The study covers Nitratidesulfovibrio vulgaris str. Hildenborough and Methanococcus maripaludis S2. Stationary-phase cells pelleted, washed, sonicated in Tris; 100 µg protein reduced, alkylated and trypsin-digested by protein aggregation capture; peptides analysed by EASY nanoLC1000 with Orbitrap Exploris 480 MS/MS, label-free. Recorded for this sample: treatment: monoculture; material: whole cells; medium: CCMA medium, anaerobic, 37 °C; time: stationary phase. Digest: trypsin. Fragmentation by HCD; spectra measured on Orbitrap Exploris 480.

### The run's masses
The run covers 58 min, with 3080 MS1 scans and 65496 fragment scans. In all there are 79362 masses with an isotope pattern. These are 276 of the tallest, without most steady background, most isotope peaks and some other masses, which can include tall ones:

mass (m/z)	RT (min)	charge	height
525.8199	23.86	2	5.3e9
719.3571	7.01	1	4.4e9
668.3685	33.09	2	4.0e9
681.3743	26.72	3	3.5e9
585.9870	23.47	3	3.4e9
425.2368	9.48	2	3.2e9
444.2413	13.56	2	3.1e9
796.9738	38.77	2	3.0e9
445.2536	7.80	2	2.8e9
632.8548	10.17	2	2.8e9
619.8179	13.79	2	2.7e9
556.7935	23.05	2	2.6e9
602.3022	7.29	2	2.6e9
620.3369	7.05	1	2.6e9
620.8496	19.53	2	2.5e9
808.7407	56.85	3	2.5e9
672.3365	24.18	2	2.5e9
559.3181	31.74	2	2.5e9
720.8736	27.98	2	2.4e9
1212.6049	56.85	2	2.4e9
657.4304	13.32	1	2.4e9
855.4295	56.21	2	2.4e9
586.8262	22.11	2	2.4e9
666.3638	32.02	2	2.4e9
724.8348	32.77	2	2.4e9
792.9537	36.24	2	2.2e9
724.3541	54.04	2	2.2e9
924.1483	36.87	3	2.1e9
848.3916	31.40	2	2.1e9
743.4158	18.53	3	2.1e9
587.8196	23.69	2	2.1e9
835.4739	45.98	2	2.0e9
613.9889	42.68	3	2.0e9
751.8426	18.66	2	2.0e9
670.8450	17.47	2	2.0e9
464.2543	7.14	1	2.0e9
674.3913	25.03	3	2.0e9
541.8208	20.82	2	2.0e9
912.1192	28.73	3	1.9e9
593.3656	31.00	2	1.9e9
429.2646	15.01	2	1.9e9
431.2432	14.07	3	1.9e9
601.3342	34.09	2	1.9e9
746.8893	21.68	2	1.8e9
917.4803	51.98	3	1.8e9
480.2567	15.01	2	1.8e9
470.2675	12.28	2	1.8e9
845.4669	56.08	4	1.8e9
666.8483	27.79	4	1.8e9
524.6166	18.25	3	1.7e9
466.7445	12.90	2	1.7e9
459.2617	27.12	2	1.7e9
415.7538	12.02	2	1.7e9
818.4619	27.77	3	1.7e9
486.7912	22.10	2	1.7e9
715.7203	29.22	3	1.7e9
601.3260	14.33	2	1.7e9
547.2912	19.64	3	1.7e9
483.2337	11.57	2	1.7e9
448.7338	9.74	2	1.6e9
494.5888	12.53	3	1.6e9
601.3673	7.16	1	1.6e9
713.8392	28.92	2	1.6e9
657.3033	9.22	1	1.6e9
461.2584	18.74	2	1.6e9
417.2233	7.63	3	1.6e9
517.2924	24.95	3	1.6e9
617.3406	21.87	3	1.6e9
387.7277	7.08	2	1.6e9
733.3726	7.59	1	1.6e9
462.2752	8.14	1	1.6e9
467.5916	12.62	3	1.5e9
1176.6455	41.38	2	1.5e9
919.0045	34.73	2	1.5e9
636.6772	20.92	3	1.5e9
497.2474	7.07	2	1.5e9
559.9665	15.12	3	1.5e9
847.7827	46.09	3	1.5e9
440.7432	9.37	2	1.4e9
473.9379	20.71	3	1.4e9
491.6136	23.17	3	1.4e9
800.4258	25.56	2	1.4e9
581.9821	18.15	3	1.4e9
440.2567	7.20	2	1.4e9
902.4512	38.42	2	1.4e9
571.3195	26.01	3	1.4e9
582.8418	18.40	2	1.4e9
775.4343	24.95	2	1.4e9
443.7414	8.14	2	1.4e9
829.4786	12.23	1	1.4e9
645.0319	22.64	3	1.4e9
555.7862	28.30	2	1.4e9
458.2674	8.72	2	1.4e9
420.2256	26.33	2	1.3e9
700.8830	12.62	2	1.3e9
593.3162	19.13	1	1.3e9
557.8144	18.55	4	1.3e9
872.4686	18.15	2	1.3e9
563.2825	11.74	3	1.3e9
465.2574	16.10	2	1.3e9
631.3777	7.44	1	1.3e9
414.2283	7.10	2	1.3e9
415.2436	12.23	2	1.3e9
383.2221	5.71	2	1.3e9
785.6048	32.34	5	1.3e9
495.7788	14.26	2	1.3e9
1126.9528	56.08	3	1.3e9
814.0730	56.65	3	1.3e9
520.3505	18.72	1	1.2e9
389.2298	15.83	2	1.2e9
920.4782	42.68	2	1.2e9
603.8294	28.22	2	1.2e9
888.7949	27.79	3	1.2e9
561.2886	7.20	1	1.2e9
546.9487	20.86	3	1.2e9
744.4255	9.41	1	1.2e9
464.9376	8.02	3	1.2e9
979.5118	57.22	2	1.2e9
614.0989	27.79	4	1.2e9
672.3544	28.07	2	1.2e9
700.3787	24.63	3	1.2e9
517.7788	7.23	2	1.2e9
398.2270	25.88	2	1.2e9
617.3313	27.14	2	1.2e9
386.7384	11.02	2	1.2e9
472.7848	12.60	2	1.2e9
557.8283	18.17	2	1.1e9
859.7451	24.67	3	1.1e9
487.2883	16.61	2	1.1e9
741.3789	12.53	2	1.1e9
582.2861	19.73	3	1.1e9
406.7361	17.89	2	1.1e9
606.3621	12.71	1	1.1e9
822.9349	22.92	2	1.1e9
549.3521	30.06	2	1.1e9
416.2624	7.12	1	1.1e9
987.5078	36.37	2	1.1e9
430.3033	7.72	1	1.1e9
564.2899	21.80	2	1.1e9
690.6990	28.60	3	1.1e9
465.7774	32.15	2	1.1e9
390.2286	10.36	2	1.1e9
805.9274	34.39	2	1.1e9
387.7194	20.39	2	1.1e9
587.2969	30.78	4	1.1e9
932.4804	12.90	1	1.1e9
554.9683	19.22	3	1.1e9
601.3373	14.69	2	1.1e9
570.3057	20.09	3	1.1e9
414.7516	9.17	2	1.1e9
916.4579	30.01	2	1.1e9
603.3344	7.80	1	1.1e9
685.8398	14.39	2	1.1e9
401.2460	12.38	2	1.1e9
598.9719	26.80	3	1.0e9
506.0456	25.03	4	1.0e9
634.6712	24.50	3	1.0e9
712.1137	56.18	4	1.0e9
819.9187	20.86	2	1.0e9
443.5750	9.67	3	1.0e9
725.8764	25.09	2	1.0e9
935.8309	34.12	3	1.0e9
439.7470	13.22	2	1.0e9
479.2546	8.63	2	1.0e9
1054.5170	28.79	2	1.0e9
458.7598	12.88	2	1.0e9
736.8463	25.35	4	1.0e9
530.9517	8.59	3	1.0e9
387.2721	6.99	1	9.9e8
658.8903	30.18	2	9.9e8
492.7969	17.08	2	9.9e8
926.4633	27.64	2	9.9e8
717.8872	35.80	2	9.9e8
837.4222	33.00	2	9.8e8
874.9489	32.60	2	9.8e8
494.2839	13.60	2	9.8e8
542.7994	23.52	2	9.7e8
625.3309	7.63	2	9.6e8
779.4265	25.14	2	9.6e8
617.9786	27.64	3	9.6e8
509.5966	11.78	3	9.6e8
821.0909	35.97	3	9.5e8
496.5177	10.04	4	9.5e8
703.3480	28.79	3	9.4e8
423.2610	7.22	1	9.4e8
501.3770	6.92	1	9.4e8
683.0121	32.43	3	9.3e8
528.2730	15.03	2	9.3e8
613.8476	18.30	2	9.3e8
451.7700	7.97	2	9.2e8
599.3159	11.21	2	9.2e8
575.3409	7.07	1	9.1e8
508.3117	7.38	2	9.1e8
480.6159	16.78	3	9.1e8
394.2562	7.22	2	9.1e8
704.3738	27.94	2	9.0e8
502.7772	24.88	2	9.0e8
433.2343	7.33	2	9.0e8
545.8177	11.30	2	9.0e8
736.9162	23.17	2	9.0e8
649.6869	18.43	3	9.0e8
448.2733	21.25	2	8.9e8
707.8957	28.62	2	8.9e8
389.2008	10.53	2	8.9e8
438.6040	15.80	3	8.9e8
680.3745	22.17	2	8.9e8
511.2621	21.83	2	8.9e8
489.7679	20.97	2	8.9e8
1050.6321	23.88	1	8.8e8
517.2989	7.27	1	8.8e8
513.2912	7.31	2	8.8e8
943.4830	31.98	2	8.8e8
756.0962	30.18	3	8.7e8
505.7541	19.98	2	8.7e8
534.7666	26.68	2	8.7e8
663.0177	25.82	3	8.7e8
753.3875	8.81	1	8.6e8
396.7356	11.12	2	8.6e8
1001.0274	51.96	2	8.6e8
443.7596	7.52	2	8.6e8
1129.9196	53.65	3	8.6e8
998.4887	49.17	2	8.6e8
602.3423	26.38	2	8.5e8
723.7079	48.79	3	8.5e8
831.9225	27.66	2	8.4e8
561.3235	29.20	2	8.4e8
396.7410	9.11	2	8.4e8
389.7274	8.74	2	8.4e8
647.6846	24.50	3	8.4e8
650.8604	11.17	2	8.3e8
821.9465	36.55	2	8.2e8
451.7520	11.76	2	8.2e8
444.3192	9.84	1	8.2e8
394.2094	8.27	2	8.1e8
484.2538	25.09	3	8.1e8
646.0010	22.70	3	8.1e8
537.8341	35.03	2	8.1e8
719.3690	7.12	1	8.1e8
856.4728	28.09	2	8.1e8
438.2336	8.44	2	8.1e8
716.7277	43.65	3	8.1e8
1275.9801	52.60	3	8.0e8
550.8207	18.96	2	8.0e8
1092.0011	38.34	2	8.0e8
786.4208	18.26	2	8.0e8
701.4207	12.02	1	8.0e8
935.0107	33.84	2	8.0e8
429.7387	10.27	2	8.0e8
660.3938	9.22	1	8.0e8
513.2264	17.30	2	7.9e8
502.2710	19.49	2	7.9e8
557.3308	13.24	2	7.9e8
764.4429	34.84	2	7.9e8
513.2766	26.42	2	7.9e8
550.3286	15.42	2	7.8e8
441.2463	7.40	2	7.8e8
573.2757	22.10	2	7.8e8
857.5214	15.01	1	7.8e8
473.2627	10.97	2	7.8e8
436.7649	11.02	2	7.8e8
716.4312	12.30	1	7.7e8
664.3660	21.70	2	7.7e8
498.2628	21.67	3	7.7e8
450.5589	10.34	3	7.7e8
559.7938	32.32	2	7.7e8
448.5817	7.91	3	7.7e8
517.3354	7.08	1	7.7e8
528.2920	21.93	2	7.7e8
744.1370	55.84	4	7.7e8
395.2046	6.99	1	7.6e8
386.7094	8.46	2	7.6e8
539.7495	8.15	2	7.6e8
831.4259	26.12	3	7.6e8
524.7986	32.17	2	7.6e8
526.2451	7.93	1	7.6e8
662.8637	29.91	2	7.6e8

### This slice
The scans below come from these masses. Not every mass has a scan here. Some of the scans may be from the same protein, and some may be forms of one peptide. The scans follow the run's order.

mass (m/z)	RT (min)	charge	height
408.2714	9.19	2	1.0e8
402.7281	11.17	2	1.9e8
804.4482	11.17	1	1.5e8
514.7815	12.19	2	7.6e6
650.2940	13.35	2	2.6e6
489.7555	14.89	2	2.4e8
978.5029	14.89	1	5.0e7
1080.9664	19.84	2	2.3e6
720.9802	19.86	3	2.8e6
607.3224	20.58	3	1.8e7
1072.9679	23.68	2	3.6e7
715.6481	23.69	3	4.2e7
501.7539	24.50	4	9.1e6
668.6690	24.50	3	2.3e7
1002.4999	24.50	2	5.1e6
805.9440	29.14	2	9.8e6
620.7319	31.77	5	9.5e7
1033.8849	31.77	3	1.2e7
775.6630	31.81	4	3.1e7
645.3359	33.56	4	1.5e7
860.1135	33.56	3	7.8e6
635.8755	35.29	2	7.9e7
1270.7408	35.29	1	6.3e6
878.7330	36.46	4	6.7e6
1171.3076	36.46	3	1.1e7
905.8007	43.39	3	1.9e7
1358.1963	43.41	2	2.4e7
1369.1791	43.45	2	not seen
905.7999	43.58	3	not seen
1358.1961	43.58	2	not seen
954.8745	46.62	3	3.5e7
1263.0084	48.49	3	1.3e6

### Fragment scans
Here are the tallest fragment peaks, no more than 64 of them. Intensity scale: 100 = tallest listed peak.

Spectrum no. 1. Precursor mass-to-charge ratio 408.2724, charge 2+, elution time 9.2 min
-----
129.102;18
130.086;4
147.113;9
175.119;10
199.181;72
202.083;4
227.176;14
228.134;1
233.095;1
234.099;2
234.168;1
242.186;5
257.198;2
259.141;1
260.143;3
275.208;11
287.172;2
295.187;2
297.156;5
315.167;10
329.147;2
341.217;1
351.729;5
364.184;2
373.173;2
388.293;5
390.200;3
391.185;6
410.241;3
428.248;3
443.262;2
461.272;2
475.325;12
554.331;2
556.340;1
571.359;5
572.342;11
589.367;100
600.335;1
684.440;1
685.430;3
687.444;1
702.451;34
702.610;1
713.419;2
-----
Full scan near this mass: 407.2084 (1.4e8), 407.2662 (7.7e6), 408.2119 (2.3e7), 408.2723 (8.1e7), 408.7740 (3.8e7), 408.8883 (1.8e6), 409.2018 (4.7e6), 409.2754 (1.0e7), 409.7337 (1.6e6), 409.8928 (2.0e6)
Peak labels:
y1-H2O 129.102
y1-NH3 130.086
y1 147.113
a2 199.181
internal NS 202.083
b2 227.176
internal IN 228.134
internal LK 242.186
y2-H2O 257.198
y2 275.208
y5(2+) 295.187
internal INS-H2O 297.156
internal INS 315.167
b3 341.217
y6(2+) 351.729
y3 388.293
b4-H2O 410.241
b4 428.248
internal NSLK 443.262
y4 475.325
y5-H2O 571.359
y5-NH3 572.342
y5 589.367
y6-H2O 684.440
y6-NH3 685.430
y6 702.451
Suggested sequence: LINSLKK - 98%

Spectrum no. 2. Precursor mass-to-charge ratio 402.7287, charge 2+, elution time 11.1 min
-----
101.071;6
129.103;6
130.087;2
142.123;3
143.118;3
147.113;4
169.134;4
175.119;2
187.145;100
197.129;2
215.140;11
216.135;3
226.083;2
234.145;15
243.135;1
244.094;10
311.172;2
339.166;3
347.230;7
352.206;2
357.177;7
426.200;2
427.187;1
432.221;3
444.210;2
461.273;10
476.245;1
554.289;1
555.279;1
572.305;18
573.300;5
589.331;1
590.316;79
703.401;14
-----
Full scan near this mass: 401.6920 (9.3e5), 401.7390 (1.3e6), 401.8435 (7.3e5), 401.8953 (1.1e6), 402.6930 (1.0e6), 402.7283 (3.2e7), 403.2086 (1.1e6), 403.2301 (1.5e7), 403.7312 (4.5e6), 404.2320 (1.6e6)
Peak labels:
y1-H2O 129.103
y1-NH3 130.087
y1 147.113
a2 187.145
b2-H2O 197.129
b2 215.140
y2-H2O 216.135
internal EN-H2O 226.083
y2 234.145
internal IE 243.135
internal EN 244.094
internal IEN-H2O 339.166
y3 347.230
y6(2+) 352.206
internal IEN 357.177
internal ENLS 444.210
y4 461.273
b5-NH3 554.289
y5-H2O 572.305
y5 590.316
y6 703.401
Suggested sequence: TIENLSK - 99%

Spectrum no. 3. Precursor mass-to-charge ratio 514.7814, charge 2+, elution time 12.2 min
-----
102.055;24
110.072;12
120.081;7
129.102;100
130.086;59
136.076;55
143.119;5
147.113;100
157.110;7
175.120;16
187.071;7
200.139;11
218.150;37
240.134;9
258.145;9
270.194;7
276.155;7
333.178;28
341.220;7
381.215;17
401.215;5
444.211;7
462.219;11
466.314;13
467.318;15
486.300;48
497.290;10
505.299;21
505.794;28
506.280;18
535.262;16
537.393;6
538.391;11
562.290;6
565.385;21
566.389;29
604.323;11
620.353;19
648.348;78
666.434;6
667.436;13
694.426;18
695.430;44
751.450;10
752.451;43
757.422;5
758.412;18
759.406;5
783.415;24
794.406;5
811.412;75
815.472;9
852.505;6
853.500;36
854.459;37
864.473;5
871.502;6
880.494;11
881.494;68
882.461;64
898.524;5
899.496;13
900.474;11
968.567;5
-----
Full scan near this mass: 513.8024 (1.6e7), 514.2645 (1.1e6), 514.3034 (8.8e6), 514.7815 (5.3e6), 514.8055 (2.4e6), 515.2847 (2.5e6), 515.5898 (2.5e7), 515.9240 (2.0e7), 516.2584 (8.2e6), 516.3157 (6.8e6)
Peak labels:
y1-H2O 129.102
y1-NH3 130.086
immonium Y 136.076
y1 147.113
y2-H2O 200.139
y2 218.150
y3 381.215
b4 535.262
a5 620.353
b5 648.348
y6 758.412
a6 783.415
b6 811.412
Suggested sequence: NRYTIYAK - 99%
Likely interfering peptide: RLPVVEGEK [z=2] - b2 270.194, y2 276.155, y3 333.178, y4 462.219, b4 466.314, b5 565.385, b6 694.426, b7 751.450, b8 880.494

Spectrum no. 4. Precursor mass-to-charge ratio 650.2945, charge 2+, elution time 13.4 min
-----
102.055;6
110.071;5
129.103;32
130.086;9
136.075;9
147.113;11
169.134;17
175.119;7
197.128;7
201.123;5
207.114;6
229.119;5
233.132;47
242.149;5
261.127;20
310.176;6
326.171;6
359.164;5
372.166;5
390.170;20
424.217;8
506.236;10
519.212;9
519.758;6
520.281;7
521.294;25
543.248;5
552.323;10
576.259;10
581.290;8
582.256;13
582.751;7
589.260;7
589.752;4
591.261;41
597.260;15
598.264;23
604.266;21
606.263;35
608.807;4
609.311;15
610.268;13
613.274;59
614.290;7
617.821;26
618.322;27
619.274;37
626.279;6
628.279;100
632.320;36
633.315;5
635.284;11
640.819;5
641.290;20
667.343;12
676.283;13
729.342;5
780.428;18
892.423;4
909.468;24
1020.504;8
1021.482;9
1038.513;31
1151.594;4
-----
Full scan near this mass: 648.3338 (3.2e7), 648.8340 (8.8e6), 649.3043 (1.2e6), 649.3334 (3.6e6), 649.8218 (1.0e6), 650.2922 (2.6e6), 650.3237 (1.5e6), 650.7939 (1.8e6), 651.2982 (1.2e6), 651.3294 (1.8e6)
Peak labels: no assignments
Suggested sequence: unidentified

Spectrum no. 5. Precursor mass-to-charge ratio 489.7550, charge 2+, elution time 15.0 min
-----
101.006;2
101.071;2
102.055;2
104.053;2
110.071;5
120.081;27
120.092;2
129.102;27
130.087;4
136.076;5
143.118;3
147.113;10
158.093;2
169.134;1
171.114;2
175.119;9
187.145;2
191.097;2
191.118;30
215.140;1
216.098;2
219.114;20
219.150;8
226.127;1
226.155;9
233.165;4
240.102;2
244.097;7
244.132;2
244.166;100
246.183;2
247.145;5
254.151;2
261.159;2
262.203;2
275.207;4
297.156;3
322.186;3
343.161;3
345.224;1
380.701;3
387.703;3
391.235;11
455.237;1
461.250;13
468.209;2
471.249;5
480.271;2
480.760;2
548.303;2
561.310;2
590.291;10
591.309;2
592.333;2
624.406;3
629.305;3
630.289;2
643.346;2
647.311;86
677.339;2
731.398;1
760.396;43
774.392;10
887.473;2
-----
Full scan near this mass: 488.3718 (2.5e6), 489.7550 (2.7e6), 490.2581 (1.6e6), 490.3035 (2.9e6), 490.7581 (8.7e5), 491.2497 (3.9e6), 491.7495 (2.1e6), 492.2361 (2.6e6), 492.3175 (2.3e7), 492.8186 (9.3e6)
Peak labels:
immonium Q 101.071
immonium E 102.055
immonium F 120.081
internal IG-CO 143.118
y1-NH3 158.093
internal IG 171.114
y1 175.119
a2 191.118
internal SQ 216.098
b2 219.114
internal FI-CO 233.165
internal FI 261.159
y7(2+) 380.701
y4 461.250
y5 590.291
y6-H2O 629.305
y6-NH3 630.289
y6 647.311
y7 760.396
Suggested sequence: AFIGESQAR - 99%

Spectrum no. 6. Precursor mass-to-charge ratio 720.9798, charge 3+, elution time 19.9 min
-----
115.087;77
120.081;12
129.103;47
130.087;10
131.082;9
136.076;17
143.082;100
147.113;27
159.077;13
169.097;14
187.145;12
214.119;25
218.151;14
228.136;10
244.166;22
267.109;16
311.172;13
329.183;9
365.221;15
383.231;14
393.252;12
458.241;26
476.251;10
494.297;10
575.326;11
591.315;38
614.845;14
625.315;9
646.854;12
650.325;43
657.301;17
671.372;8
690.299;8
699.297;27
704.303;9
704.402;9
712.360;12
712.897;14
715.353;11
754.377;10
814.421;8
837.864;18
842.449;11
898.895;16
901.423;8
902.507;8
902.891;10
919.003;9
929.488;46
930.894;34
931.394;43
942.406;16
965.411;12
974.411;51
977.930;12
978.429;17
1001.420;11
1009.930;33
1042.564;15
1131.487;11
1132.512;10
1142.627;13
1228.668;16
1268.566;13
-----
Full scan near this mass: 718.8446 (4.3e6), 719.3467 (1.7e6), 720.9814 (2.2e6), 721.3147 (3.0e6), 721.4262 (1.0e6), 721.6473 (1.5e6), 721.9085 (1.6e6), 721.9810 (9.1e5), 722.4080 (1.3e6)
Peak labels:
a2 115.087
immonium F 120.081
y1-H2O 129.103
y1-NH3 130.087
internal AS-CO 131.082
immonium Y 136.076
b2 143.082
y1 147.113
internal AS 159.077
b3 214.119
y2 218.151
internal EH 267.109
y3 365.221
y4-H2O 476.251
y5 591.315
y11-H2O(2+) 690.299
y6 754.377
y13(2+) 837.864
y15-CH4SO(2+) 898.895
y7 901.423
y15(2+) 930.894
y15(2+) iso1 931.394
y16-CH4SO(2+) 942.406
y16-H2O(2+) 965.411
y16(2+) 974.411
y17-CH4SO(2+) 977.930
y17-CH4SO(2+) iso1 978.429
y17-NH3(2+) 1001.420
y17(2+) 1009.930
y10 1268.566
Suggested sequence: AAASGENYEHTEM[Oxidation]YPEFAK - 99%

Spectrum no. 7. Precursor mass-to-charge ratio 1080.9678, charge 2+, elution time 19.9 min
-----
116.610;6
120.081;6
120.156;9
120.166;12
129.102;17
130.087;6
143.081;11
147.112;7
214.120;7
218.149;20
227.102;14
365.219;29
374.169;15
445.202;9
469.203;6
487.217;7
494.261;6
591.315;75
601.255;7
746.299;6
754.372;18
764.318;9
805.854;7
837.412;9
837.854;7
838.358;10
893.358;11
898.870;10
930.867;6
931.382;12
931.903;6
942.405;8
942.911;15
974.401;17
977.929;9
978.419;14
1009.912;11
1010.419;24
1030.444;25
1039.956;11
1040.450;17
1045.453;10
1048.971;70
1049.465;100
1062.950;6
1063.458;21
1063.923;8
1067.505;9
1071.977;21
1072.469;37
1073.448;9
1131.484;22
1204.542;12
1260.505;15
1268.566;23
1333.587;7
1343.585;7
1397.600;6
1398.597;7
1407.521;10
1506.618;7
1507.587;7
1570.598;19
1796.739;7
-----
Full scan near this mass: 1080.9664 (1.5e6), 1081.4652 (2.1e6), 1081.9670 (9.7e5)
The same neutral mass as scan 6, at another charge and at about the same time. Shared peaks include that scan's y2, y3, y5, y6, y10, y13(2+), y16(2+) and y17(2+).
Peak labels:
immonium F 120.081
y1-H2O 129.102
y1-NH3 130.087
b2 143.081
y1 147.112
b3 214.120
y2 218.149
internal PE 227.102
y3 365.219
internal PEF 374.169
b6-H2O 469.203
b6 487.217
y4 494.261
y5 591.315
b7 601.255
b8-H2O 746.299
y6 754.372
b8 764.318
y13-CH4SO(2+) 805.854
y7-CH4SO 837.412
y13(2+) 837.854
y13(2+) iso1 838.358
b9 893.358
b16(2+) 898.870
y16-CH4SO(2+) 942.405
y16-CH4SO(2+) iso1 942.911
y16(2+) 974.401
y17-CH4SO(2+) 977.929
y17(2+) 1009.912
y17(2+) iso1 1010.419
y8 1030.444
y18(2+) 1045.453
y9-CH4SO 1067.505
precursor-H2O(2+) 1071.977
precursor-NH3(2+) 1072.469
b11 1131.484
b12 1260.505
y10 1268.566
y11 1397.600
y11 iso1 1398.597
b13 1407.521
b14-CH4SO 1506.618
b14 1570.598
b16 1796.739
Suggested sequence: AAASGENYEHTEM[Oxidation]YPEFAK - 99%

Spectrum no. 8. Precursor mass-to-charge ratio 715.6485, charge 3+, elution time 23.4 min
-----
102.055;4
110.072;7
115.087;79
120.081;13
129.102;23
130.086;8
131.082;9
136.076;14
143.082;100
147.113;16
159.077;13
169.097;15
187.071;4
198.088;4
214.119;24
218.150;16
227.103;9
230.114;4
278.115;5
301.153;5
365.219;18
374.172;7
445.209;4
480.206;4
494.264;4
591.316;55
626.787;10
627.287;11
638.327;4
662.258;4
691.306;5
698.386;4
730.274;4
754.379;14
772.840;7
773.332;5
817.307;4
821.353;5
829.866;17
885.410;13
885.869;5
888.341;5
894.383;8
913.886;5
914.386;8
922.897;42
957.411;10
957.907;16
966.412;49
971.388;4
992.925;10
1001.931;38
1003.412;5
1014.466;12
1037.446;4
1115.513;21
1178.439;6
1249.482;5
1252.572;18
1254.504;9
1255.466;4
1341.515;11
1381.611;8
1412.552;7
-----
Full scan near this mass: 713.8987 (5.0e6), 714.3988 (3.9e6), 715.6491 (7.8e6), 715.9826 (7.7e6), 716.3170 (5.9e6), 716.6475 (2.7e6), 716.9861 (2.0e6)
Relative to scan 6, this peptide measures about 15.99 Da lighter. Shared peaks include scan 6's b2, b3, y1, y2, y3, y5 and y6. Shifted by that mass, divided by the ion's charge: that scan's y7 to 885.410, y10 to 1252.572, y13(2+) to 829.866, y15(2+) to 922.897, y16(2+) to 966.412.
Peak labels:
immonium E 102.055
immonium H 110.072
a2 115.087
immonium F 120.081
y1-H2O 129.102
y1-NH3 130.086
internal AS-CO 131.082
immonium Y 136.076
b2 143.082
y1 147.113
internal AS 159.077
internal GE 187.071
b3 214.119
y2 218.150
internal PE 227.103
internal AAS 230.114
internal NY 278.115
b4 301.153
y3 365.219
internal PEF 374.172
internal PEFA 445.209
y4 494.264
y5 591.316
y10(2+) 626.787
y10(2+) iso1 627.287
y11(2+) 691.306
y6 754.379
y12(2+) 772.840
y13-NH3(2+) 821.353
y13(2+) 829.866
y7 885.410
y14-NH3(2+) 885.869
y14(2+) 894.383
y15-H2O(2+) 913.886
y15-NH3(2+) 914.386
y15(2+) 922.897
y16-H2O(2+) 957.411
y16-NH3(2+) 957.907
y16(2+) 966.412
y17-H2O(2+) 992.925
y17(2+) 1001.931
y8 1014.466
y18(2+) 1037.446
y9 1115.513
y10 1252.572
y11 1381.611
Suggested sequence: AAASGENYEHTEMYPEFAK - 99%

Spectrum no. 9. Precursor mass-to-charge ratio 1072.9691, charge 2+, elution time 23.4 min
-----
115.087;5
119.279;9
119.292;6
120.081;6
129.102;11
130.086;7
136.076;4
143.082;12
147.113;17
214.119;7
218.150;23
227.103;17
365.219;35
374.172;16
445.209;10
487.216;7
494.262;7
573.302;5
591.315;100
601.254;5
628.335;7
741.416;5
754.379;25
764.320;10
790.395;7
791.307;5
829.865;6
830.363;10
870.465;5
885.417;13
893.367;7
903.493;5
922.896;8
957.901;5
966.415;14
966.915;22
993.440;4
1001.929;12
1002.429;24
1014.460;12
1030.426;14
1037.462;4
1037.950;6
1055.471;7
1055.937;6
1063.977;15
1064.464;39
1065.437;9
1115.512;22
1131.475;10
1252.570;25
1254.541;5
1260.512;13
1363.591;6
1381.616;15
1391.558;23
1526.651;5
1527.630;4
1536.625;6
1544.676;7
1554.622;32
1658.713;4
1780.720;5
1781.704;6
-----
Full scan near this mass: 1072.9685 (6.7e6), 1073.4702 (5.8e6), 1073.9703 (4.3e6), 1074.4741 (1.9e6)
The same neutral mass as scan 8, in a different charge state and at about the same time. Shared peaks include scan 8's y8, y9, y10, y11, y13(2+), y15(2+), y16(2+) and y17(2+).
Peak labels:
a2 115.087
immonium F 120.081
y1-H2O 129.102
y1-NH3 130.086
immonium Y 136.076
b2 143.082
y1 147.113
b3 214.119
y2 218.150
internal PE 227.103
y3 365.219
internal PEF 374.172
internal PEFA 445.209
b6 487.216
y4 494.262
y5-H2O 573.302
y5 591.315
b7 601.254
y6 754.379
b8 764.320
y13(2+) 829.865
y13(2+) iso1 830.363
y7 885.417
b9 893.367
y15(2+) 922.896
y16-NH3(2+) 957.901
y16(2+) 966.415
y16(2+) iso1 966.915
y17(2+) 1001.929
a10 1002.429
y8 1014.460
b10 1030.426
precursor-NH3(2+) 1064.464
y9 1115.512
b11 1131.475
y10 1252.570
b12 1260.512
y11-H2O 1363.591
y11 1381.616
b13 1391.558
y12 1544.676
b14 1554.622
y13 1658.713
b16 1780.720
Suggested sequence: AAASGENYEHTEMYPEFAK - 99%

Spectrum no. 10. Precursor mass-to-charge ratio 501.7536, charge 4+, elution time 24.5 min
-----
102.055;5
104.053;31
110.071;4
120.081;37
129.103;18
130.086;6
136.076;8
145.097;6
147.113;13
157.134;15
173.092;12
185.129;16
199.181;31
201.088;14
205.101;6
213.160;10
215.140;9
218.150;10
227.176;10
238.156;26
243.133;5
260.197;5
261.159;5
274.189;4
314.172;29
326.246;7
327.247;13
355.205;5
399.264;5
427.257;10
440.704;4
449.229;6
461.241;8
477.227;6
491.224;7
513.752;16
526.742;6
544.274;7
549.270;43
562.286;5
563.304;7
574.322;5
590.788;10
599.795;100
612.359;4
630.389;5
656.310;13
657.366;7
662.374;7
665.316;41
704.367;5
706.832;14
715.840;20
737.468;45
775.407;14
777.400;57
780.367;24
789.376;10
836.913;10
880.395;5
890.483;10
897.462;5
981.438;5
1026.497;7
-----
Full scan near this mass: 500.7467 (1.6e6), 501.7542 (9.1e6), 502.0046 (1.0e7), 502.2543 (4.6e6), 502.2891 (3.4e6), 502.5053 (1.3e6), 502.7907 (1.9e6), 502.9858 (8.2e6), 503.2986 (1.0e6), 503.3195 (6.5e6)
Peak labels:
immonium E 102.055
immonium M 104.053
immonium H 110.071
immonium F 120.081
y1-H2O 129.103
y1-NH3 130.086
internal TA-CO 145.097
y1 147.113
a2 157.134
internal TA 173.092
b2 185.129
internal AE 201.088
internal EI-CO 215.140
y2 218.150
internal EI 243.133
internal IF 261.159
b3 314.172
y3 355.205
a4 399.264
b4 427.257
y7(2+) 449.229
internal AEIF 461.241
y8(2+) 513.752
y9(2+) 549.270
b5 574.322
y10-H2O(2+) 590.788
y10(2+) 599.795
y11-H2O(2+) 656.310
b6-H2O 657.366
y11(2+) 665.316
y12-H2O(2+) 706.832
y12(2+) 715.840
y13-H2O(2+) 780.367
y13(2+) 789.376
y14-H2O(2+) 836.913
y7 897.462
y8 1026.497
Suggested sequence: IAEIFTMTAEQEREHAK - 99%
Likely interfering peptide: LIDVSSIEK [z=2] - b2 227.176, y5 563.304, y6 662.374, y7 777.400, y8 890.483

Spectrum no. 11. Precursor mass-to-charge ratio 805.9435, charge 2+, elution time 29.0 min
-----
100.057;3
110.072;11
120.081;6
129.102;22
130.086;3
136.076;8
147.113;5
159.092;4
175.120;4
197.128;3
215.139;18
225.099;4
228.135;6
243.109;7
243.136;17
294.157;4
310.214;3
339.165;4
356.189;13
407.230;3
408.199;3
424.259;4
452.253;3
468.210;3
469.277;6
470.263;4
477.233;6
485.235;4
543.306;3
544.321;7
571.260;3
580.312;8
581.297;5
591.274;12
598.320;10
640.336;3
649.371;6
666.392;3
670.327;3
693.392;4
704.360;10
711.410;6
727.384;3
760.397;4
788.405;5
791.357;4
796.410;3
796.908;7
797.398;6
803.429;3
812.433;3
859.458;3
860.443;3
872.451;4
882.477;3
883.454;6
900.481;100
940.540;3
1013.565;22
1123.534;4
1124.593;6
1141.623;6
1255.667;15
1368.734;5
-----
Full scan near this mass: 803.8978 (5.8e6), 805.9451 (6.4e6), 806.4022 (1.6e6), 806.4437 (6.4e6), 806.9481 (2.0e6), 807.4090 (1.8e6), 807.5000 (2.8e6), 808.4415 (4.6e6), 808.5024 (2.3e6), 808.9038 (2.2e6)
Peak labels:
y1-H2O 129.102
y1-NH3 130.086
y1 147.113
internal PV 197.128
a2 215.139
internal IN 228.135
internal NQ 243.109
b2 243.136
internal LPV 310.214
internal PVIN 424.259
b4-H2O 452.253
internal IINQ 469.277
b4 470.263
y4 477.233
b5-H2O 580.312
b5-NH3 581.297
y5 591.274
b5 598.320
internal PVINSE 640.336
b6-H2O 693.392
y6 704.360
b6 711.410
y7 803.429
y8-H2O 882.477
y8-NH3 883.454
y8 900.481
y9 1013.565
y10-NH3 1124.593
y10 1141.623
y11 1255.667
Suggested sequence: EIINQLPVINSENK - 99%

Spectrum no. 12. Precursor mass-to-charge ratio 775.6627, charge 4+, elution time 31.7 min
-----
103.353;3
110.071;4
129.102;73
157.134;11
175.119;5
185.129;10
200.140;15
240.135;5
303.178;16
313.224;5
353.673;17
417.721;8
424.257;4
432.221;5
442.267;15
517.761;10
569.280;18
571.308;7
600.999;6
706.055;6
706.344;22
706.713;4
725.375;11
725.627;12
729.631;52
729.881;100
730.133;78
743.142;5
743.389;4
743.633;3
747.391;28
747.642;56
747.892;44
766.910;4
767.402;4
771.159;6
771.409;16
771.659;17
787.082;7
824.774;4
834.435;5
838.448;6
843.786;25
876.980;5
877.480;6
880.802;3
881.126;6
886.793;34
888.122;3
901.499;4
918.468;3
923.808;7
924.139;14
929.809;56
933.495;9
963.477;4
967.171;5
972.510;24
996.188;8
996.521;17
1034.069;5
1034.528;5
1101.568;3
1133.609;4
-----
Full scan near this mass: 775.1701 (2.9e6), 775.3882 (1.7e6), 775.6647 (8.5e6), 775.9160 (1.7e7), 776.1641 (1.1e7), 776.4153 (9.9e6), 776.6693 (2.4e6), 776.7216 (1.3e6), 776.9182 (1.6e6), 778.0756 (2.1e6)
Peak labels:
immonium H 110.071
a2 157.134
y1 175.119
b2 185.129
y2 303.178
b3 313.224
y5(2+) 353.673
y6(2+) 417.721
b4-H2O 424.257
y3 432.221
b4 442.267
y8(2+) 517.761
y4 569.280
b5 571.308
y15(3+) 600.999
y18(3+) 706.055
y5 706.344
y25(4+) 729.631
y25(4+) iso1 729.881
y25(4+) iso2 730.133
y26(4+) 747.391
y26(4+) iso1 747.642
y26(4+) iso2 747.892
precursor-H2O(4+) 771.159
precursor-NH3(4+) 771.409
precursor-NH3(4+) iso1 771.659
y20(3+) 787.082
y21(3+) 824.774
y6 834.435
y22(3+) 843.786
b16(2+) 876.980
b16(2+) iso1 877.480
y23(3+) 886.793
y24(3+) 929.809
y7 963.477
y25(3+) 972.510
y26(3+) 996.188
y26(3+) iso1 996.521
b21(2+) 1133.609
Suggested sequence: IAKEEGLNEISDRLLAIAEAEKHHEQR - 99%

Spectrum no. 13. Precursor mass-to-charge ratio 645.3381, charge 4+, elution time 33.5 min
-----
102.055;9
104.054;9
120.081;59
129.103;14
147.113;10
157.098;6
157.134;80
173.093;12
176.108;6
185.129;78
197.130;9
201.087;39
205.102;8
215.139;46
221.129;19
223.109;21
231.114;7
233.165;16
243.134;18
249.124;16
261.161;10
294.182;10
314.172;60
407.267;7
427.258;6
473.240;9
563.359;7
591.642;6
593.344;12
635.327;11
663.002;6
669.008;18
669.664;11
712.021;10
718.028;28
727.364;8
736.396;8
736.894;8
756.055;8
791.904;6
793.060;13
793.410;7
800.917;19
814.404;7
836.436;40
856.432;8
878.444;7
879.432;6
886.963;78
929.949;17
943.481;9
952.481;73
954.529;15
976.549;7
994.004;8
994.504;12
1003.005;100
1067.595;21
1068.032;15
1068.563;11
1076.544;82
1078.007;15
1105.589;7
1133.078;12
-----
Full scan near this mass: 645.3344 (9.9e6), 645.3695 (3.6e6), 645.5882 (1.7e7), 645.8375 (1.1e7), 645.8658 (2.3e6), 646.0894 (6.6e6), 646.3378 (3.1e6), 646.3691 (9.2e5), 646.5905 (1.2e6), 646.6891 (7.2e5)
Compared with scan 10, the neutral mass is about 574.34 Da heavier. Shared peaks include that scan's b2, b3, b4 and y1. Shifted by that mass, divided by the ion's charge: scan 10's y7(2+) to 736.396 (y11(2+) here), y8(2+) to 800.917 (y12(2+) here), y9(2+) to 836.436 (y13(2+) here), y10(2+) to 886.963 (y14(2+) here), y11(2+) to 952.481 (y15(2+) here).
Peak labels:
immonium E 102.055
immonium M 104.054
immonium F 120.081
y1-H2O 129.103
y1 147.113
a2 157.134
internal TA 173.093
b2 185.129
internal AE 201.087
internal EI-CO 215.139
internal FT-CO 221.129
internal FT-H2O 231.114
internal IF-CO 233.165
internal EI 243.134
internal FT 249.124
internal IF 261.161
y2 294.182
b3 314.172
y3 407.267
b4 427.258
y14(3+) 591.642
y4 593.344
y15(3+) 635.327
y16(3+) 669.008
y17(3+) 718.028
y11(2+) 736.396
y11(2+) iso1 736.894
y12(2+) 800.917
y13(2+) 836.436
y14-NH3(2+) 878.444
y14(2+) 886.963
y15-H2O(2+) 943.481
y15(2+) 952.481
y16-H2O(2+) 994.004
y16-H2O(2+) iso1 994.504
y16(2+) 1003.005
y17-NH3(2+) 1068.032
y17(2+) 1076.544
y18(2+) 1133.078
Suggested sequence: IAEIFTMTAEQEREHAKWLFK - 99%

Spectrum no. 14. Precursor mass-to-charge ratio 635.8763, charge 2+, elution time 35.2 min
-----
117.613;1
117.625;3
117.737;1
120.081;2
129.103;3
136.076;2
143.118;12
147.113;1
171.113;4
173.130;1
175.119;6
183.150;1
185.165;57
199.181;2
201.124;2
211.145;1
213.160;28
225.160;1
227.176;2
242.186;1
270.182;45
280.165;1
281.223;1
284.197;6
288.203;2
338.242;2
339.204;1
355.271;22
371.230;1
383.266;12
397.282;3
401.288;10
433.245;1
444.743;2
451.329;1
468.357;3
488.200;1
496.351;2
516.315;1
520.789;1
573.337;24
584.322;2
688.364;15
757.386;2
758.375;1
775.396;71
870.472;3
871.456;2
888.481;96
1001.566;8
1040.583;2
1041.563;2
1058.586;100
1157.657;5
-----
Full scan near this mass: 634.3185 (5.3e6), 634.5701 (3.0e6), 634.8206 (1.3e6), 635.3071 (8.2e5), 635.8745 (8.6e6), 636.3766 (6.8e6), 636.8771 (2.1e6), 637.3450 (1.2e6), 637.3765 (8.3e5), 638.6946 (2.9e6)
Peak labels:
internal GI-CO 143.118
internal GI 171.113
internal LS-CO 173.130
y1 175.119
a2 185.165
internal IL-CO 199.181
internal LS 201.124
b2 213.160
internal IL 227.176
a3 242.186
b3 270.182
internal GIL 284.197
y2 288.203
a4 355.271
internal GILS 371.230
b4 383.266
y3 401.288
y8(2+) 444.743
a5 468.357
b5 496.351
y4 516.315
y10-H2O(2+) 520.789
y5 573.337
y6 688.364
y7-H2O 757.386
y7-NH3 758.375
y7 775.396
y8-NH3 871.456
y8 888.481
y9 1001.566
y10-H2O 1040.583
y10-NH3 1041.563
y10 1058.586
y11 1157.657
Suggested sequence: LVGILSDGDILR - 99%

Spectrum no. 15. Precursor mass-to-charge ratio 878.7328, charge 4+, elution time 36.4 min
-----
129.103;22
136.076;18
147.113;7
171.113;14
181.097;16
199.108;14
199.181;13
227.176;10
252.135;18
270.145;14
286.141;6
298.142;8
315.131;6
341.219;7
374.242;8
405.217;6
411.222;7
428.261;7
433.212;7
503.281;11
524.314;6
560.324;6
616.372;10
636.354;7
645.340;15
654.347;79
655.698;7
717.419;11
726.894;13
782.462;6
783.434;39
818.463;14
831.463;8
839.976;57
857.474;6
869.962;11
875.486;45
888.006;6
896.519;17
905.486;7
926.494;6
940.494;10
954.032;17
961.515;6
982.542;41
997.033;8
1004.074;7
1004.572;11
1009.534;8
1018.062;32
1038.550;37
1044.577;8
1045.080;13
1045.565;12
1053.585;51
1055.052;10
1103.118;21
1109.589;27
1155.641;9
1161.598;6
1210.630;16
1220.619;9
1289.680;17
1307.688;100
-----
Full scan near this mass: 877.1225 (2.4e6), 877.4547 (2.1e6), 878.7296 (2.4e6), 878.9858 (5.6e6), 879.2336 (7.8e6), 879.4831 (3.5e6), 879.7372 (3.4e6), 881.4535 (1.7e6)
Compared with scan 1, this peptide measures about 2696.37 Da heavier. Shared peaks include scan 1's b2, b3 and y1.
Peak labels:
y1-H2O 129.103
immonium Y 136.076
y1 147.113
internal AV 171.113
internal PT-H2O 181.097
internal PT 199.108
a2 199.181
b2 227.176
internal PTA-H2O 252.135
internal PTA 270.145
internal IDG 286.141
internal EPA 298.142
internal DGAA 315.131
b3 341.219
y3 374.242
b4-NH3 411.222
internal PTAY 433.212
y4 503.281
b5-NH3 524.314
b15(3+) 560.324
y5 616.372
b17(3+) 636.354
y12-H2O(2+) 645.340
y12(2+) 654.347
y6 717.419
b13(2+) 726.894
b14(2+) 783.434
y7 818.463
b15-NH3(2+) 831.463
b15(2+) 839.976
y8-H2O 857.474
y8 875.486
b16-NH3(2+) 888.006
b16(2+) 896.519
b17(2+) 954.032
b18(2+) 982.542
b19(2+) 1018.062
y9 1038.550
b20-H2O(2+) 1044.577
b20-H2O(2+) iso1 1045.080
b20(2+) 1053.585
b21(2+) 1103.118
y10 1109.589
b10 1155.641
y11 1210.630
y12-H2O 1289.680
y12 1307.688
Suggested sequence: LINSLKKDNEPAEILIDGAAVPTAYGTTIENLK - 99%

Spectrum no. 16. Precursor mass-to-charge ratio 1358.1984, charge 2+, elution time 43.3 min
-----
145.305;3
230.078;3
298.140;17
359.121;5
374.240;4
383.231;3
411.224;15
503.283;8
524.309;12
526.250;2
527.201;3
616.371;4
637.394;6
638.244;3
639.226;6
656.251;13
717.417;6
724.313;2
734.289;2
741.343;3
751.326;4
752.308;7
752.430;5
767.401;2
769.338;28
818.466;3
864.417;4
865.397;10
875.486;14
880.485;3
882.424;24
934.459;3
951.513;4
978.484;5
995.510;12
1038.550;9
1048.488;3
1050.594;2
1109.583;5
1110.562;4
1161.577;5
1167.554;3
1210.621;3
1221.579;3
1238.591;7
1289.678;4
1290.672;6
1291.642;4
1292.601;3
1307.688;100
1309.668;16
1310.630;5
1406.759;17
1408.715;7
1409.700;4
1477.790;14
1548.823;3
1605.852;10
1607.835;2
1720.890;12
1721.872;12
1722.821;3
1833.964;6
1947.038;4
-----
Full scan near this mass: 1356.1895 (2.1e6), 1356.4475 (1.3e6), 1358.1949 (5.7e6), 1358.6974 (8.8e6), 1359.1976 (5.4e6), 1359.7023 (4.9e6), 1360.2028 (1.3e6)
Against scan 15, the neutral mass is about 796.52 Da lighter. Shared peaks include scan 15's y5, y6, y7, y8, y9, y10, y11 and y12. Moved by the same mass: scan 15's b10 to 359.121 (b3 here).
Peak labels:
b2 230.078
internal EPA 298.140
b3 359.121
y3 374.240
internal PAEI 411.224
y4 503.283
internal PAEIL 524.309
y5 616.371
internal PAEILI 637.394
b6-H2O 638.244
b6-NH3 639.226
b6 656.251
y6 717.417
a7 741.343
b7-H2O 751.326
b7-NH3 752.308
b7 769.338
y7 818.466
b8-H2O 864.417
b8-NH3 865.397
y8 875.486
b8 882.424
b9-NH3 978.484
b9 995.510
y9 1038.550
y10 1109.583
b11 1167.554
y11 1210.621
b12-NH3 1221.579
b12 1238.591
y12-H2O 1289.678
y12-NH3 1290.672
b13-NH3 1292.601
y12 1307.688
y13 1406.759
y14 1477.790
y15 1548.823
y16 1605.852
y17 1720.890
y18 1833.964
y19 1947.038
Suggested sequence: DNEPAEILIDGAAVPTAYGTTIENLK - 99%

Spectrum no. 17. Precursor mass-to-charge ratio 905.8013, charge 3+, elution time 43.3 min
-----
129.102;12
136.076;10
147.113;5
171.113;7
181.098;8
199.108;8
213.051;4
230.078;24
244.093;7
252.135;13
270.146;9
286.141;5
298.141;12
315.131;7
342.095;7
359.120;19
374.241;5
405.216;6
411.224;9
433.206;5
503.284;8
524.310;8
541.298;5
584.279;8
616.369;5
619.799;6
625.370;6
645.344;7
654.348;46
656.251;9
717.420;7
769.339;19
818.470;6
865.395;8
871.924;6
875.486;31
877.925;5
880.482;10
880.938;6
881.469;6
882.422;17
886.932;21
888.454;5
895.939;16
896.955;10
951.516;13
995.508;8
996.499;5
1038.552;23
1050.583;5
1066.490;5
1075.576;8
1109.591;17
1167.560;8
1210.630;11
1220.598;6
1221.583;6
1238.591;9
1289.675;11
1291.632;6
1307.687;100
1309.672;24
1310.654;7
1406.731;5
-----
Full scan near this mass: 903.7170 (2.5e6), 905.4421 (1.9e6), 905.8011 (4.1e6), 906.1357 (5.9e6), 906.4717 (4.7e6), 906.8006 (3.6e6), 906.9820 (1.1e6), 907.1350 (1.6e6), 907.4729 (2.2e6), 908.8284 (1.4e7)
Same neutral mass as scan 16, in a different charge state and at about the same time. Recurring here: that scan's y5, y6, y7, y8, y9, y10, y11 and y12.
Peak labels:
y1-H2O 129.102
immonium Y 136.076
y1 147.113
internal AV 171.113
internal PT-H2O 181.098
internal PT 199.108
b2-NH3 213.051
b2 230.078
internal NE 244.093
internal PTA-H2O 252.135
internal PTA 270.146
internal IDG 286.141
internal EPA 298.141
internal DGAA 315.131
b3-NH3 342.095
b3 359.120
y3 374.241
internal PAEI 411.224
internal PTAY 433.206
y4 503.284
internal PAEIL 524.310
y5 616.369
y12-H2O(2+) 645.344
y12(2+) 654.348
b6 656.251
y6 717.420
b7 769.339
y7 818.470
b8-NH3 865.395
y8 875.486
b8 882.422
b9 995.508
y9 1038.552
y10 1109.591
b11 1167.560
y11 1210.630
b12 1238.591
y12-H2O 1289.675
b13-H2O 1291.632
y12 1307.687
Suggested sequence: DNEPAEILIDGAAVPTAYGTTIENLK - 99%

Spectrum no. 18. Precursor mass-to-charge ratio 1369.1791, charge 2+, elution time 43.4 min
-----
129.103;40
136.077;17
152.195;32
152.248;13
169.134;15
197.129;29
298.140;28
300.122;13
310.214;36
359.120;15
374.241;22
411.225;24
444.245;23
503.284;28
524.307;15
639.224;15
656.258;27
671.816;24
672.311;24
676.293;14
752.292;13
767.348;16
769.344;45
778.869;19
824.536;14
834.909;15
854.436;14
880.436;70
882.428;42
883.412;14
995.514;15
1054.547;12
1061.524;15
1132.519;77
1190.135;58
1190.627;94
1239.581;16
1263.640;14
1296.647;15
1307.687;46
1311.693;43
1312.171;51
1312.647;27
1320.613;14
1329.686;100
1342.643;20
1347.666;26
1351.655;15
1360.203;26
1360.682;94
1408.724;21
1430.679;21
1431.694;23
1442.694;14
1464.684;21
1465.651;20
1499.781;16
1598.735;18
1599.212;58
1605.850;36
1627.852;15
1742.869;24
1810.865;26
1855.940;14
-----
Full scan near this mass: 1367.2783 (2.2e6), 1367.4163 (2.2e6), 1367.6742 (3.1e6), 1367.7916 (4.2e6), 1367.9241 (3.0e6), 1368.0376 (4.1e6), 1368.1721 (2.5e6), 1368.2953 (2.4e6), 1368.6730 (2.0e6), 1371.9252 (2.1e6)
Peak labels:
y1-H2O 129.103
immonium Y 136.077
internal EPA 298.140
b3 359.120
y3 374.241
internal PAEI 411.225
y4 503.284
internal PAEIL 524.307
b6-NH3 639.224
b6 656.258
b7 769.344
b8 882.428
b9 995.514
b10 1132.519
y23(2+) 1190.135
y23(2+) iso1 1190.627
y12 1307.687
y25(2+) 1311.693
precursor-H2O(2+) 1360.203
precursor-NH3(2+) 1360.682
b14 1430.679
b14 iso1 1431.694
y16 1605.850
y17 1742.869
y18 1855.940
Suggested sequence: DNEPAEILIDGAAVPTAYGTTIENLK with a sodium ion in place of a proton (+21.982 Da); the site is not settled - 40%

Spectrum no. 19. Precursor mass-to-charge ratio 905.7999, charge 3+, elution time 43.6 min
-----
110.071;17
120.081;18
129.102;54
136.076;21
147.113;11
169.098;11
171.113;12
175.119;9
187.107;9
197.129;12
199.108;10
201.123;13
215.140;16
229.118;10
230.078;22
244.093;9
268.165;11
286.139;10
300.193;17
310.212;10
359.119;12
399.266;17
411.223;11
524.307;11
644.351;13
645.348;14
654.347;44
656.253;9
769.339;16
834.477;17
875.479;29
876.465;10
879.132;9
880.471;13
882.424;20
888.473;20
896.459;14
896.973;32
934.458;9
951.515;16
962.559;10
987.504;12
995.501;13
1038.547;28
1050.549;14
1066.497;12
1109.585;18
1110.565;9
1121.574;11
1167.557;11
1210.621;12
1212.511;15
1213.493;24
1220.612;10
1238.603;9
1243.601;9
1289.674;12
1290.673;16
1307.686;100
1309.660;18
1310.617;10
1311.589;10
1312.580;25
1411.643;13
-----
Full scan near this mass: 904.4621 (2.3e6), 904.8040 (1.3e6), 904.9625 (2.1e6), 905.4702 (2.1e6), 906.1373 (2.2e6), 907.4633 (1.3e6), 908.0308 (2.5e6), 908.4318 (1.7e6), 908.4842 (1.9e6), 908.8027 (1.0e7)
The same precursor as scan 17 and at about the same time. The peaks in common include that scan's b12, y1, y8, y9, y10, y11, y12 and y12(2+).
Peak labels:
y1-H2O 129.102
immonium Y 136.076
y1 147.113
b2 230.078
internal DGA 244.093
internal AVP 268.165
internal IDG 286.139
b3 359.119
internal PAEI 411.223
internal PAEIL 524.307
y12-H2O(2+) 645.348
y12(2+) 654.347
b6 656.253
b7 769.339
y8 875.479
b8 882.424
b9 995.501
y9 1038.547
y10 1109.585
b11 1167.557
y11 1210.621
b12 1238.603
y12-H2O 1289.674
y12-NH3 1290.673
y12 1307.686
Suggested sequence: DNEPAEILIDGAAVPTAYGTTIENLK - 99%

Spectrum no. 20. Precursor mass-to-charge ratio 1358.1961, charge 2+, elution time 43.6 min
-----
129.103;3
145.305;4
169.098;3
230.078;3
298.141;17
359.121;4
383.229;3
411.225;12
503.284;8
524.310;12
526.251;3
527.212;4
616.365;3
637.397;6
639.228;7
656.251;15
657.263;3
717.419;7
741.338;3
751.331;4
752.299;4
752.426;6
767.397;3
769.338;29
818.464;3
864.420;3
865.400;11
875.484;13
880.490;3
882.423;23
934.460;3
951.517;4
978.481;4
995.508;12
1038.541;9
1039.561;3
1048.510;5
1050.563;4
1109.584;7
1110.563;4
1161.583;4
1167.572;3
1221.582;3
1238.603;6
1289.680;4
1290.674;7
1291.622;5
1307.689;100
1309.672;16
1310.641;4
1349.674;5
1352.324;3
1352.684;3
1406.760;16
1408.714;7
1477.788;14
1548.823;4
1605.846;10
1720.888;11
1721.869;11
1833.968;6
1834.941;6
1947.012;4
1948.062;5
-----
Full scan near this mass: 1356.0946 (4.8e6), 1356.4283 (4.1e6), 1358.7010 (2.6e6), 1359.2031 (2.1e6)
Same neutral mass as scan 19, in a different charge state and at about the same time. Recurring here: scan 19's b8, b9, b11, b12, y8, y9, y10 and y12.
Peak labels:
y1-H2O 129.103
internal PA 169.098
b2 230.078
internal EPA 298.141
b3 359.121
internal PAEI 411.225
y4 503.284
internal PAEIL 524.310
b5 527.212
y5 616.365
internal PAEILI 637.397
b6-NH3 639.228
b6 656.251
y6 717.419
b7-H2O 751.331
b7-NH3 752.299
b7 769.338
y7 818.464
b8-H2O 864.420
b8-NH3 865.400
y8 875.484
b8 882.423
b9-NH3 978.481
b9 995.508
y9 1038.541
y10 1109.584
b11 1167.572
b12-NH3 1221.582
b12 1238.603
y12-H2O 1289.680
y12-NH3 1290.674
b13-H2O 1291.622
y12 1307.689
precursor-NH3(2+) 1349.674
y13 1406.760
b14 1408.714
y14 1477.788
y15 1548.823
y16 1605.846
y17 1720.888
y18 1833.968
Suggested sequence: DNEPAEILIDGAAVPTAYGTTIENLK - 99%

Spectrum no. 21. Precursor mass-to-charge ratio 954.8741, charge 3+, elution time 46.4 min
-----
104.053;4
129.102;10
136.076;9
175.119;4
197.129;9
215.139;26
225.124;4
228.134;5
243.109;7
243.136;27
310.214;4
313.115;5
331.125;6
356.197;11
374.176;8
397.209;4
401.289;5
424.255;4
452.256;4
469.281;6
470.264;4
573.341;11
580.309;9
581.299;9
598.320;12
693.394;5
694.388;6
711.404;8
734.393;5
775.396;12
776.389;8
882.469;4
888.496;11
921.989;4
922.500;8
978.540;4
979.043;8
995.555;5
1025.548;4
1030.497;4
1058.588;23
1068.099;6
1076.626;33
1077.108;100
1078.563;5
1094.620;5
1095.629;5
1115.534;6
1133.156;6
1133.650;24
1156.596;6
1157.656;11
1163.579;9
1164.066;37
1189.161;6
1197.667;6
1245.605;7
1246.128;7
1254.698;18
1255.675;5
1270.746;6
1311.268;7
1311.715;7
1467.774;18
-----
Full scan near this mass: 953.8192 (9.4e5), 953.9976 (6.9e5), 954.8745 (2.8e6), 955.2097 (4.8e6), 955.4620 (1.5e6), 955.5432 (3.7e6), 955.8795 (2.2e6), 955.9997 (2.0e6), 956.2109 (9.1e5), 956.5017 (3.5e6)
Against scan 11, this peptide measures about 1251.73 Da heavier. Recurring here: that scan's b2, b4, b5 and b6.
Peak labels:
y1 175.119
a2 215.139
b2-H2O 225.124
b2 243.136
internal LPV 310.214
internal NSE-H2O 313.115
internal NSE 331.125
y3 401.289
internal PVIN 424.255
b4-H2O 452.256
internal IINQ 469.281
b4 470.264
y5 573.341
b5-H2O 580.309
b5-NH3 581.299
b5 598.320
b6-H2O 693.394
b6-NH3 694.388
b6 711.404
y7 775.396
y8 888.496
y17(2+) 921.989
b17-H2O(2+) 922.500
y18(2+) 978.540
b18-H2O(2+) 979.043
y10 1058.588
y20-NH3(2+) 1068.099
y21(2+) 1133.156
y11 1157.656
y12 1270.746
Suggested sequence: EIINQLPVINSENKLVGILSDGDILR - 99%

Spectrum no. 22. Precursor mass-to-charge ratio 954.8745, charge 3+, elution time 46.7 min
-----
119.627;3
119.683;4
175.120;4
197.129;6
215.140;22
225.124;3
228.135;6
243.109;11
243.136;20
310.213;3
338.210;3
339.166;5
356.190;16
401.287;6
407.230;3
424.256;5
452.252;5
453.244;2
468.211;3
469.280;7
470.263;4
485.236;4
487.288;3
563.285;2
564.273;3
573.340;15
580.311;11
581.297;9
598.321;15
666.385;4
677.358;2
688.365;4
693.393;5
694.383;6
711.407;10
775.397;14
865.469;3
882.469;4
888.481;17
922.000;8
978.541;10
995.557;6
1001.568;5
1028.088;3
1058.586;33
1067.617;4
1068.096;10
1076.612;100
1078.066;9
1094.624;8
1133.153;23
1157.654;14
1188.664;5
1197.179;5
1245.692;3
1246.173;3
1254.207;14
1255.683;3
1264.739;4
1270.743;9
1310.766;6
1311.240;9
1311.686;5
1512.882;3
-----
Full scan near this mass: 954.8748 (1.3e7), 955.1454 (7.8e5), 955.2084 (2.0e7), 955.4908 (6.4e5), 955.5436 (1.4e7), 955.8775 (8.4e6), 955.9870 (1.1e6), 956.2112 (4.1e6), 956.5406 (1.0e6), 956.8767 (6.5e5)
Same precursor as scan 21 and at about the same time. The peaks in common include scan 21's y7, y8, y10, y11, y12, y17(2+), y18(2+) and y21(2+).
Peak labels:
y1 175.120
internal PV 197.129
a2 215.140
b2-H2O 225.124
internal IN 228.135
internal NQ 243.109
b2 243.136
internal LPV 310.213
b3-H2O 338.210
y3 401.287
internal PVIN 424.256
b4-H2O 452.252
internal NQLP 453.244
internal IINQ 469.280
b4 470.263
y5 573.340
b5-H2O 580.311
b5-NH3 581.297
b5 598.321
y6 688.365
b6-H2O 693.393
b6-NH3 694.383
b6 711.407
y7 775.397
y8 888.481
y17(2+) 922.000
y18(2+) 978.541
y9 1001.568
y19(2+) 1028.088
y10 1058.586
y20-H2O(2+) 1067.617
y20-NH3(2+) 1068.096
y20(2+) 1076.612
y21(2+) 1133.153
y11 1157.654
y22-NH3(2+) 1188.664
y22(2+) 1197.179
y23-NH3(2+) 1245.692
y23(2+) 1254.207
y12 1270.743
y14 1512.882
Suggested sequence: EIINQLPVINSENKLVGILSDGDILR - 99%

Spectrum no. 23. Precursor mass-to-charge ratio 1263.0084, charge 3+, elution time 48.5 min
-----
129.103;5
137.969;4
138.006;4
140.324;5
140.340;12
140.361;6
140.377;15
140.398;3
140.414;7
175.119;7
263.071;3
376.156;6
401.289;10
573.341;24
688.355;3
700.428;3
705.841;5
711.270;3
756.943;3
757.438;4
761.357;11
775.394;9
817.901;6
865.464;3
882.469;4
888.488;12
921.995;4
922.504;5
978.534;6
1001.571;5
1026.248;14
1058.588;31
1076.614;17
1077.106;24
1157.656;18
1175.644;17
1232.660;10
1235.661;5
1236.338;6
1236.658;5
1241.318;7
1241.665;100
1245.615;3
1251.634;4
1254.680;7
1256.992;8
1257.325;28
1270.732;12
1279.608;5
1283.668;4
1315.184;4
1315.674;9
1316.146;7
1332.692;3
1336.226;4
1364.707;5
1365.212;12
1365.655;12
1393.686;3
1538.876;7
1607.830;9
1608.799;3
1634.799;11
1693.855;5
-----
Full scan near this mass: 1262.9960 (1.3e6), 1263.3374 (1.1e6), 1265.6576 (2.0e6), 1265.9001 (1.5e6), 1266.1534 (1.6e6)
Relative to scan 22, the neutral mass is about 924.40 Da heavier. Shared peaks include that scan's y5, y6, y7, y8, y9, y10, y11 and y12.
Peak labels:
y1 175.119
b2 263.071
b3 376.156
y3 401.289
y5 573.341
y6 688.355
b6 711.270
y14(2+) 757.438
b13(2+) 761.357
y7 775.394
b14(2+) 817.901
y16(2+) 865.464
y8 888.488
y17(2+) 922.504
y9 1001.571
y10 1058.588
y20(2+) 1077.106
y11 1157.656
y32(3+) 1175.644
precursor-CH4SO(3+) 1241.665
y23(2+) 1254.680
precursor-H2O(3+) 1256.992
precursor-NH3(3+) 1257.325
y12 1270.732
b11 1279.608
b23(2+) 1315.674
b24(2+) 1365.212
y28(2+) 1538.876
b29(2+) 1607.830
b14 1634.799
b31(2+) 1693.855
Suggested sequence: M[Oxidation]DLYGDGREIINQLPVINSEN[Deamidated]KLVGILSDGDILR - 55%; or M[Oxidation]DLYGDGREIINQLPVIN[Deamidated]SENKLVGILSDGDILR - 25%; or M[Oxidation]DLYGDGREIINQLPVINSENKLVGILSDGDILR as its M+1 isotope - 5%

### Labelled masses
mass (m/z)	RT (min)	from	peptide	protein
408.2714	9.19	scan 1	LINSLKK	Rubrerythrin (Q6LZJ4)
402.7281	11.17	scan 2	TIENLSK	Rubrerythrin (Q6LZJ4)
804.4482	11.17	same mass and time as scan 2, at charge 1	TIENLSK	Rubrerythrin (Q6LZJ4)
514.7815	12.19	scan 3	NRYTIYAK	Rubrerythrin (Q6LZJ4)
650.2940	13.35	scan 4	unassigned	-
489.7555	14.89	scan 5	AFIGESQAR	Rubrerythrin (Q6LZJ4)
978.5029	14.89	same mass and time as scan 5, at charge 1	AFIGESQAR	Rubrerythrin (Q6LZJ4)
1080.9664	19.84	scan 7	AAASGENYEHTEM[Oxidation]YPEFAK	Rubrerythrin (Q6LZJ4)
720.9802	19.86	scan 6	AAASGENYEHTEM[Oxidation]YPEFAK	Rubrerythrin (Q6LZJ4)
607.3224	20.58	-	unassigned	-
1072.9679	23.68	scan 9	AAASGENYEHTEMYPEFAK	Rubrerythrin (Q6LZJ4)
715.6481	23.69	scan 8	AAASGENYEHTEMYPEFAK	Rubrerythrin (Q6LZJ4)
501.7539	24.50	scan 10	IAEIFTMTAEQEREHAK	Rubrerythrin (Q6LZJ4)
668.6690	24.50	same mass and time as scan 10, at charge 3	IAEIFTMTAEQEREHAK	Rubrerythrin (Q6LZJ4)
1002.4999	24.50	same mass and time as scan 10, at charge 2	IAEIFTMTAEQEREHAK	Rubrerythrin (Q6LZJ4)
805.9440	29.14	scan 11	EIINQLPVINSENK	Conserved hypothetical archaeal protein with 2 CBS domains (Q6M064)
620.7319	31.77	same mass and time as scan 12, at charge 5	IAKEEGLNEISDRLLAIAEAEKHHEQR	Rubrerythrin (Q6LZJ4)
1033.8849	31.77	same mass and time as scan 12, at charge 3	IAKEEGLNEISDRLLAIAEAEKHHEQR	Rubrerythrin (Q6LZJ4)
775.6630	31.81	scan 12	IAKEEGLNEISDRLLAIAEAEKHHEQR	Rubrerythrin (Q6LZJ4)
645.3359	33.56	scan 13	IAEIFTMTAEQEREHAKWLFK	Rubrerythrin (Q6LZJ4)
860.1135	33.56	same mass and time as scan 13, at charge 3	IAEIFTMTAEQEREHAKWLFK	Rubrerythrin (Q6LZJ4)
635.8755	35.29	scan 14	LVGILSDGDILR	Conserved hypothetical archaeal protein with 2 CBS domains (Q6M064)
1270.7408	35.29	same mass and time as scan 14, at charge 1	LVGILSDGDILR	Conserved hypothetical archaeal protein with 2 CBS domains (Q6M064)
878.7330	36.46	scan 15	LINSLKKDNEPAEILIDGAAVPTAYGTTIENLK	Rubrerythrin (Q6LZJ4)
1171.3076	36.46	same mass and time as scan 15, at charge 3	LINSLKKDNEPAEILIDGAAVPTAYGTTIENLK	Rubrerythrin (Q6LZJ4)
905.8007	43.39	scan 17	DNEPAEILIDGAAVPTAYGTTIENLK	Rubrerythrin (Q6LZJ4)
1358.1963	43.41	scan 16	DNEPAEILIDGAAVPTAYGTTIENLK	Rubrerythrin (Q6LZJ4)
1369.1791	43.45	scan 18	DNEPAEILIDGAAVPTAYGTTIENLK with a sodium ion in place of a proton (+21.982 Da); the site is not settled (only a guess)	Rubrerythrin (Q6LZJ4), if the peptide is right
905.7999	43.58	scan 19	DNEPAEILIDGAAVPTAYGTTIENLK	Rubrerythrin (Q6LZJ4)
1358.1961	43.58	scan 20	DNEPAEILIDGAAVPTAYGTTIENLK	Rubrerythrin (Q6LZJ4)
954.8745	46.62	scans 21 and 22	EIINQLPVINSENKLVGILSDGDILR	Conserved hypothetical archaeal protein with 2 CBS domains (Q6M064)
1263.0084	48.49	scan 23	M[Oxidation]DLYGDGREIINQLPVINSEN[Deamidated]KLVGILSDGDILR (modification uncertain)	Conserved hypothetical archaeal protein with 2 CBS domains (Q6M064)

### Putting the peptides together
- Scans 1, 2, 3, 5, 6, 7, 8, 9, 10, 12, 13, 15, 16, 17, 19 and 20: 10 peptides of Rubrerythrin (MMP0633, Q6LZJ4). These scans cover residues 4-27 and 37-136 of its 193 residues. Scan 18 may belong here too.
- Scans 11, 14, 21, 22 and 23: 4 peptides of Conserved hypothetical archaeal protein with 2 CBS domains (MMP0407, Q6M064). These scans cover residues 98-131 of its 137 residues.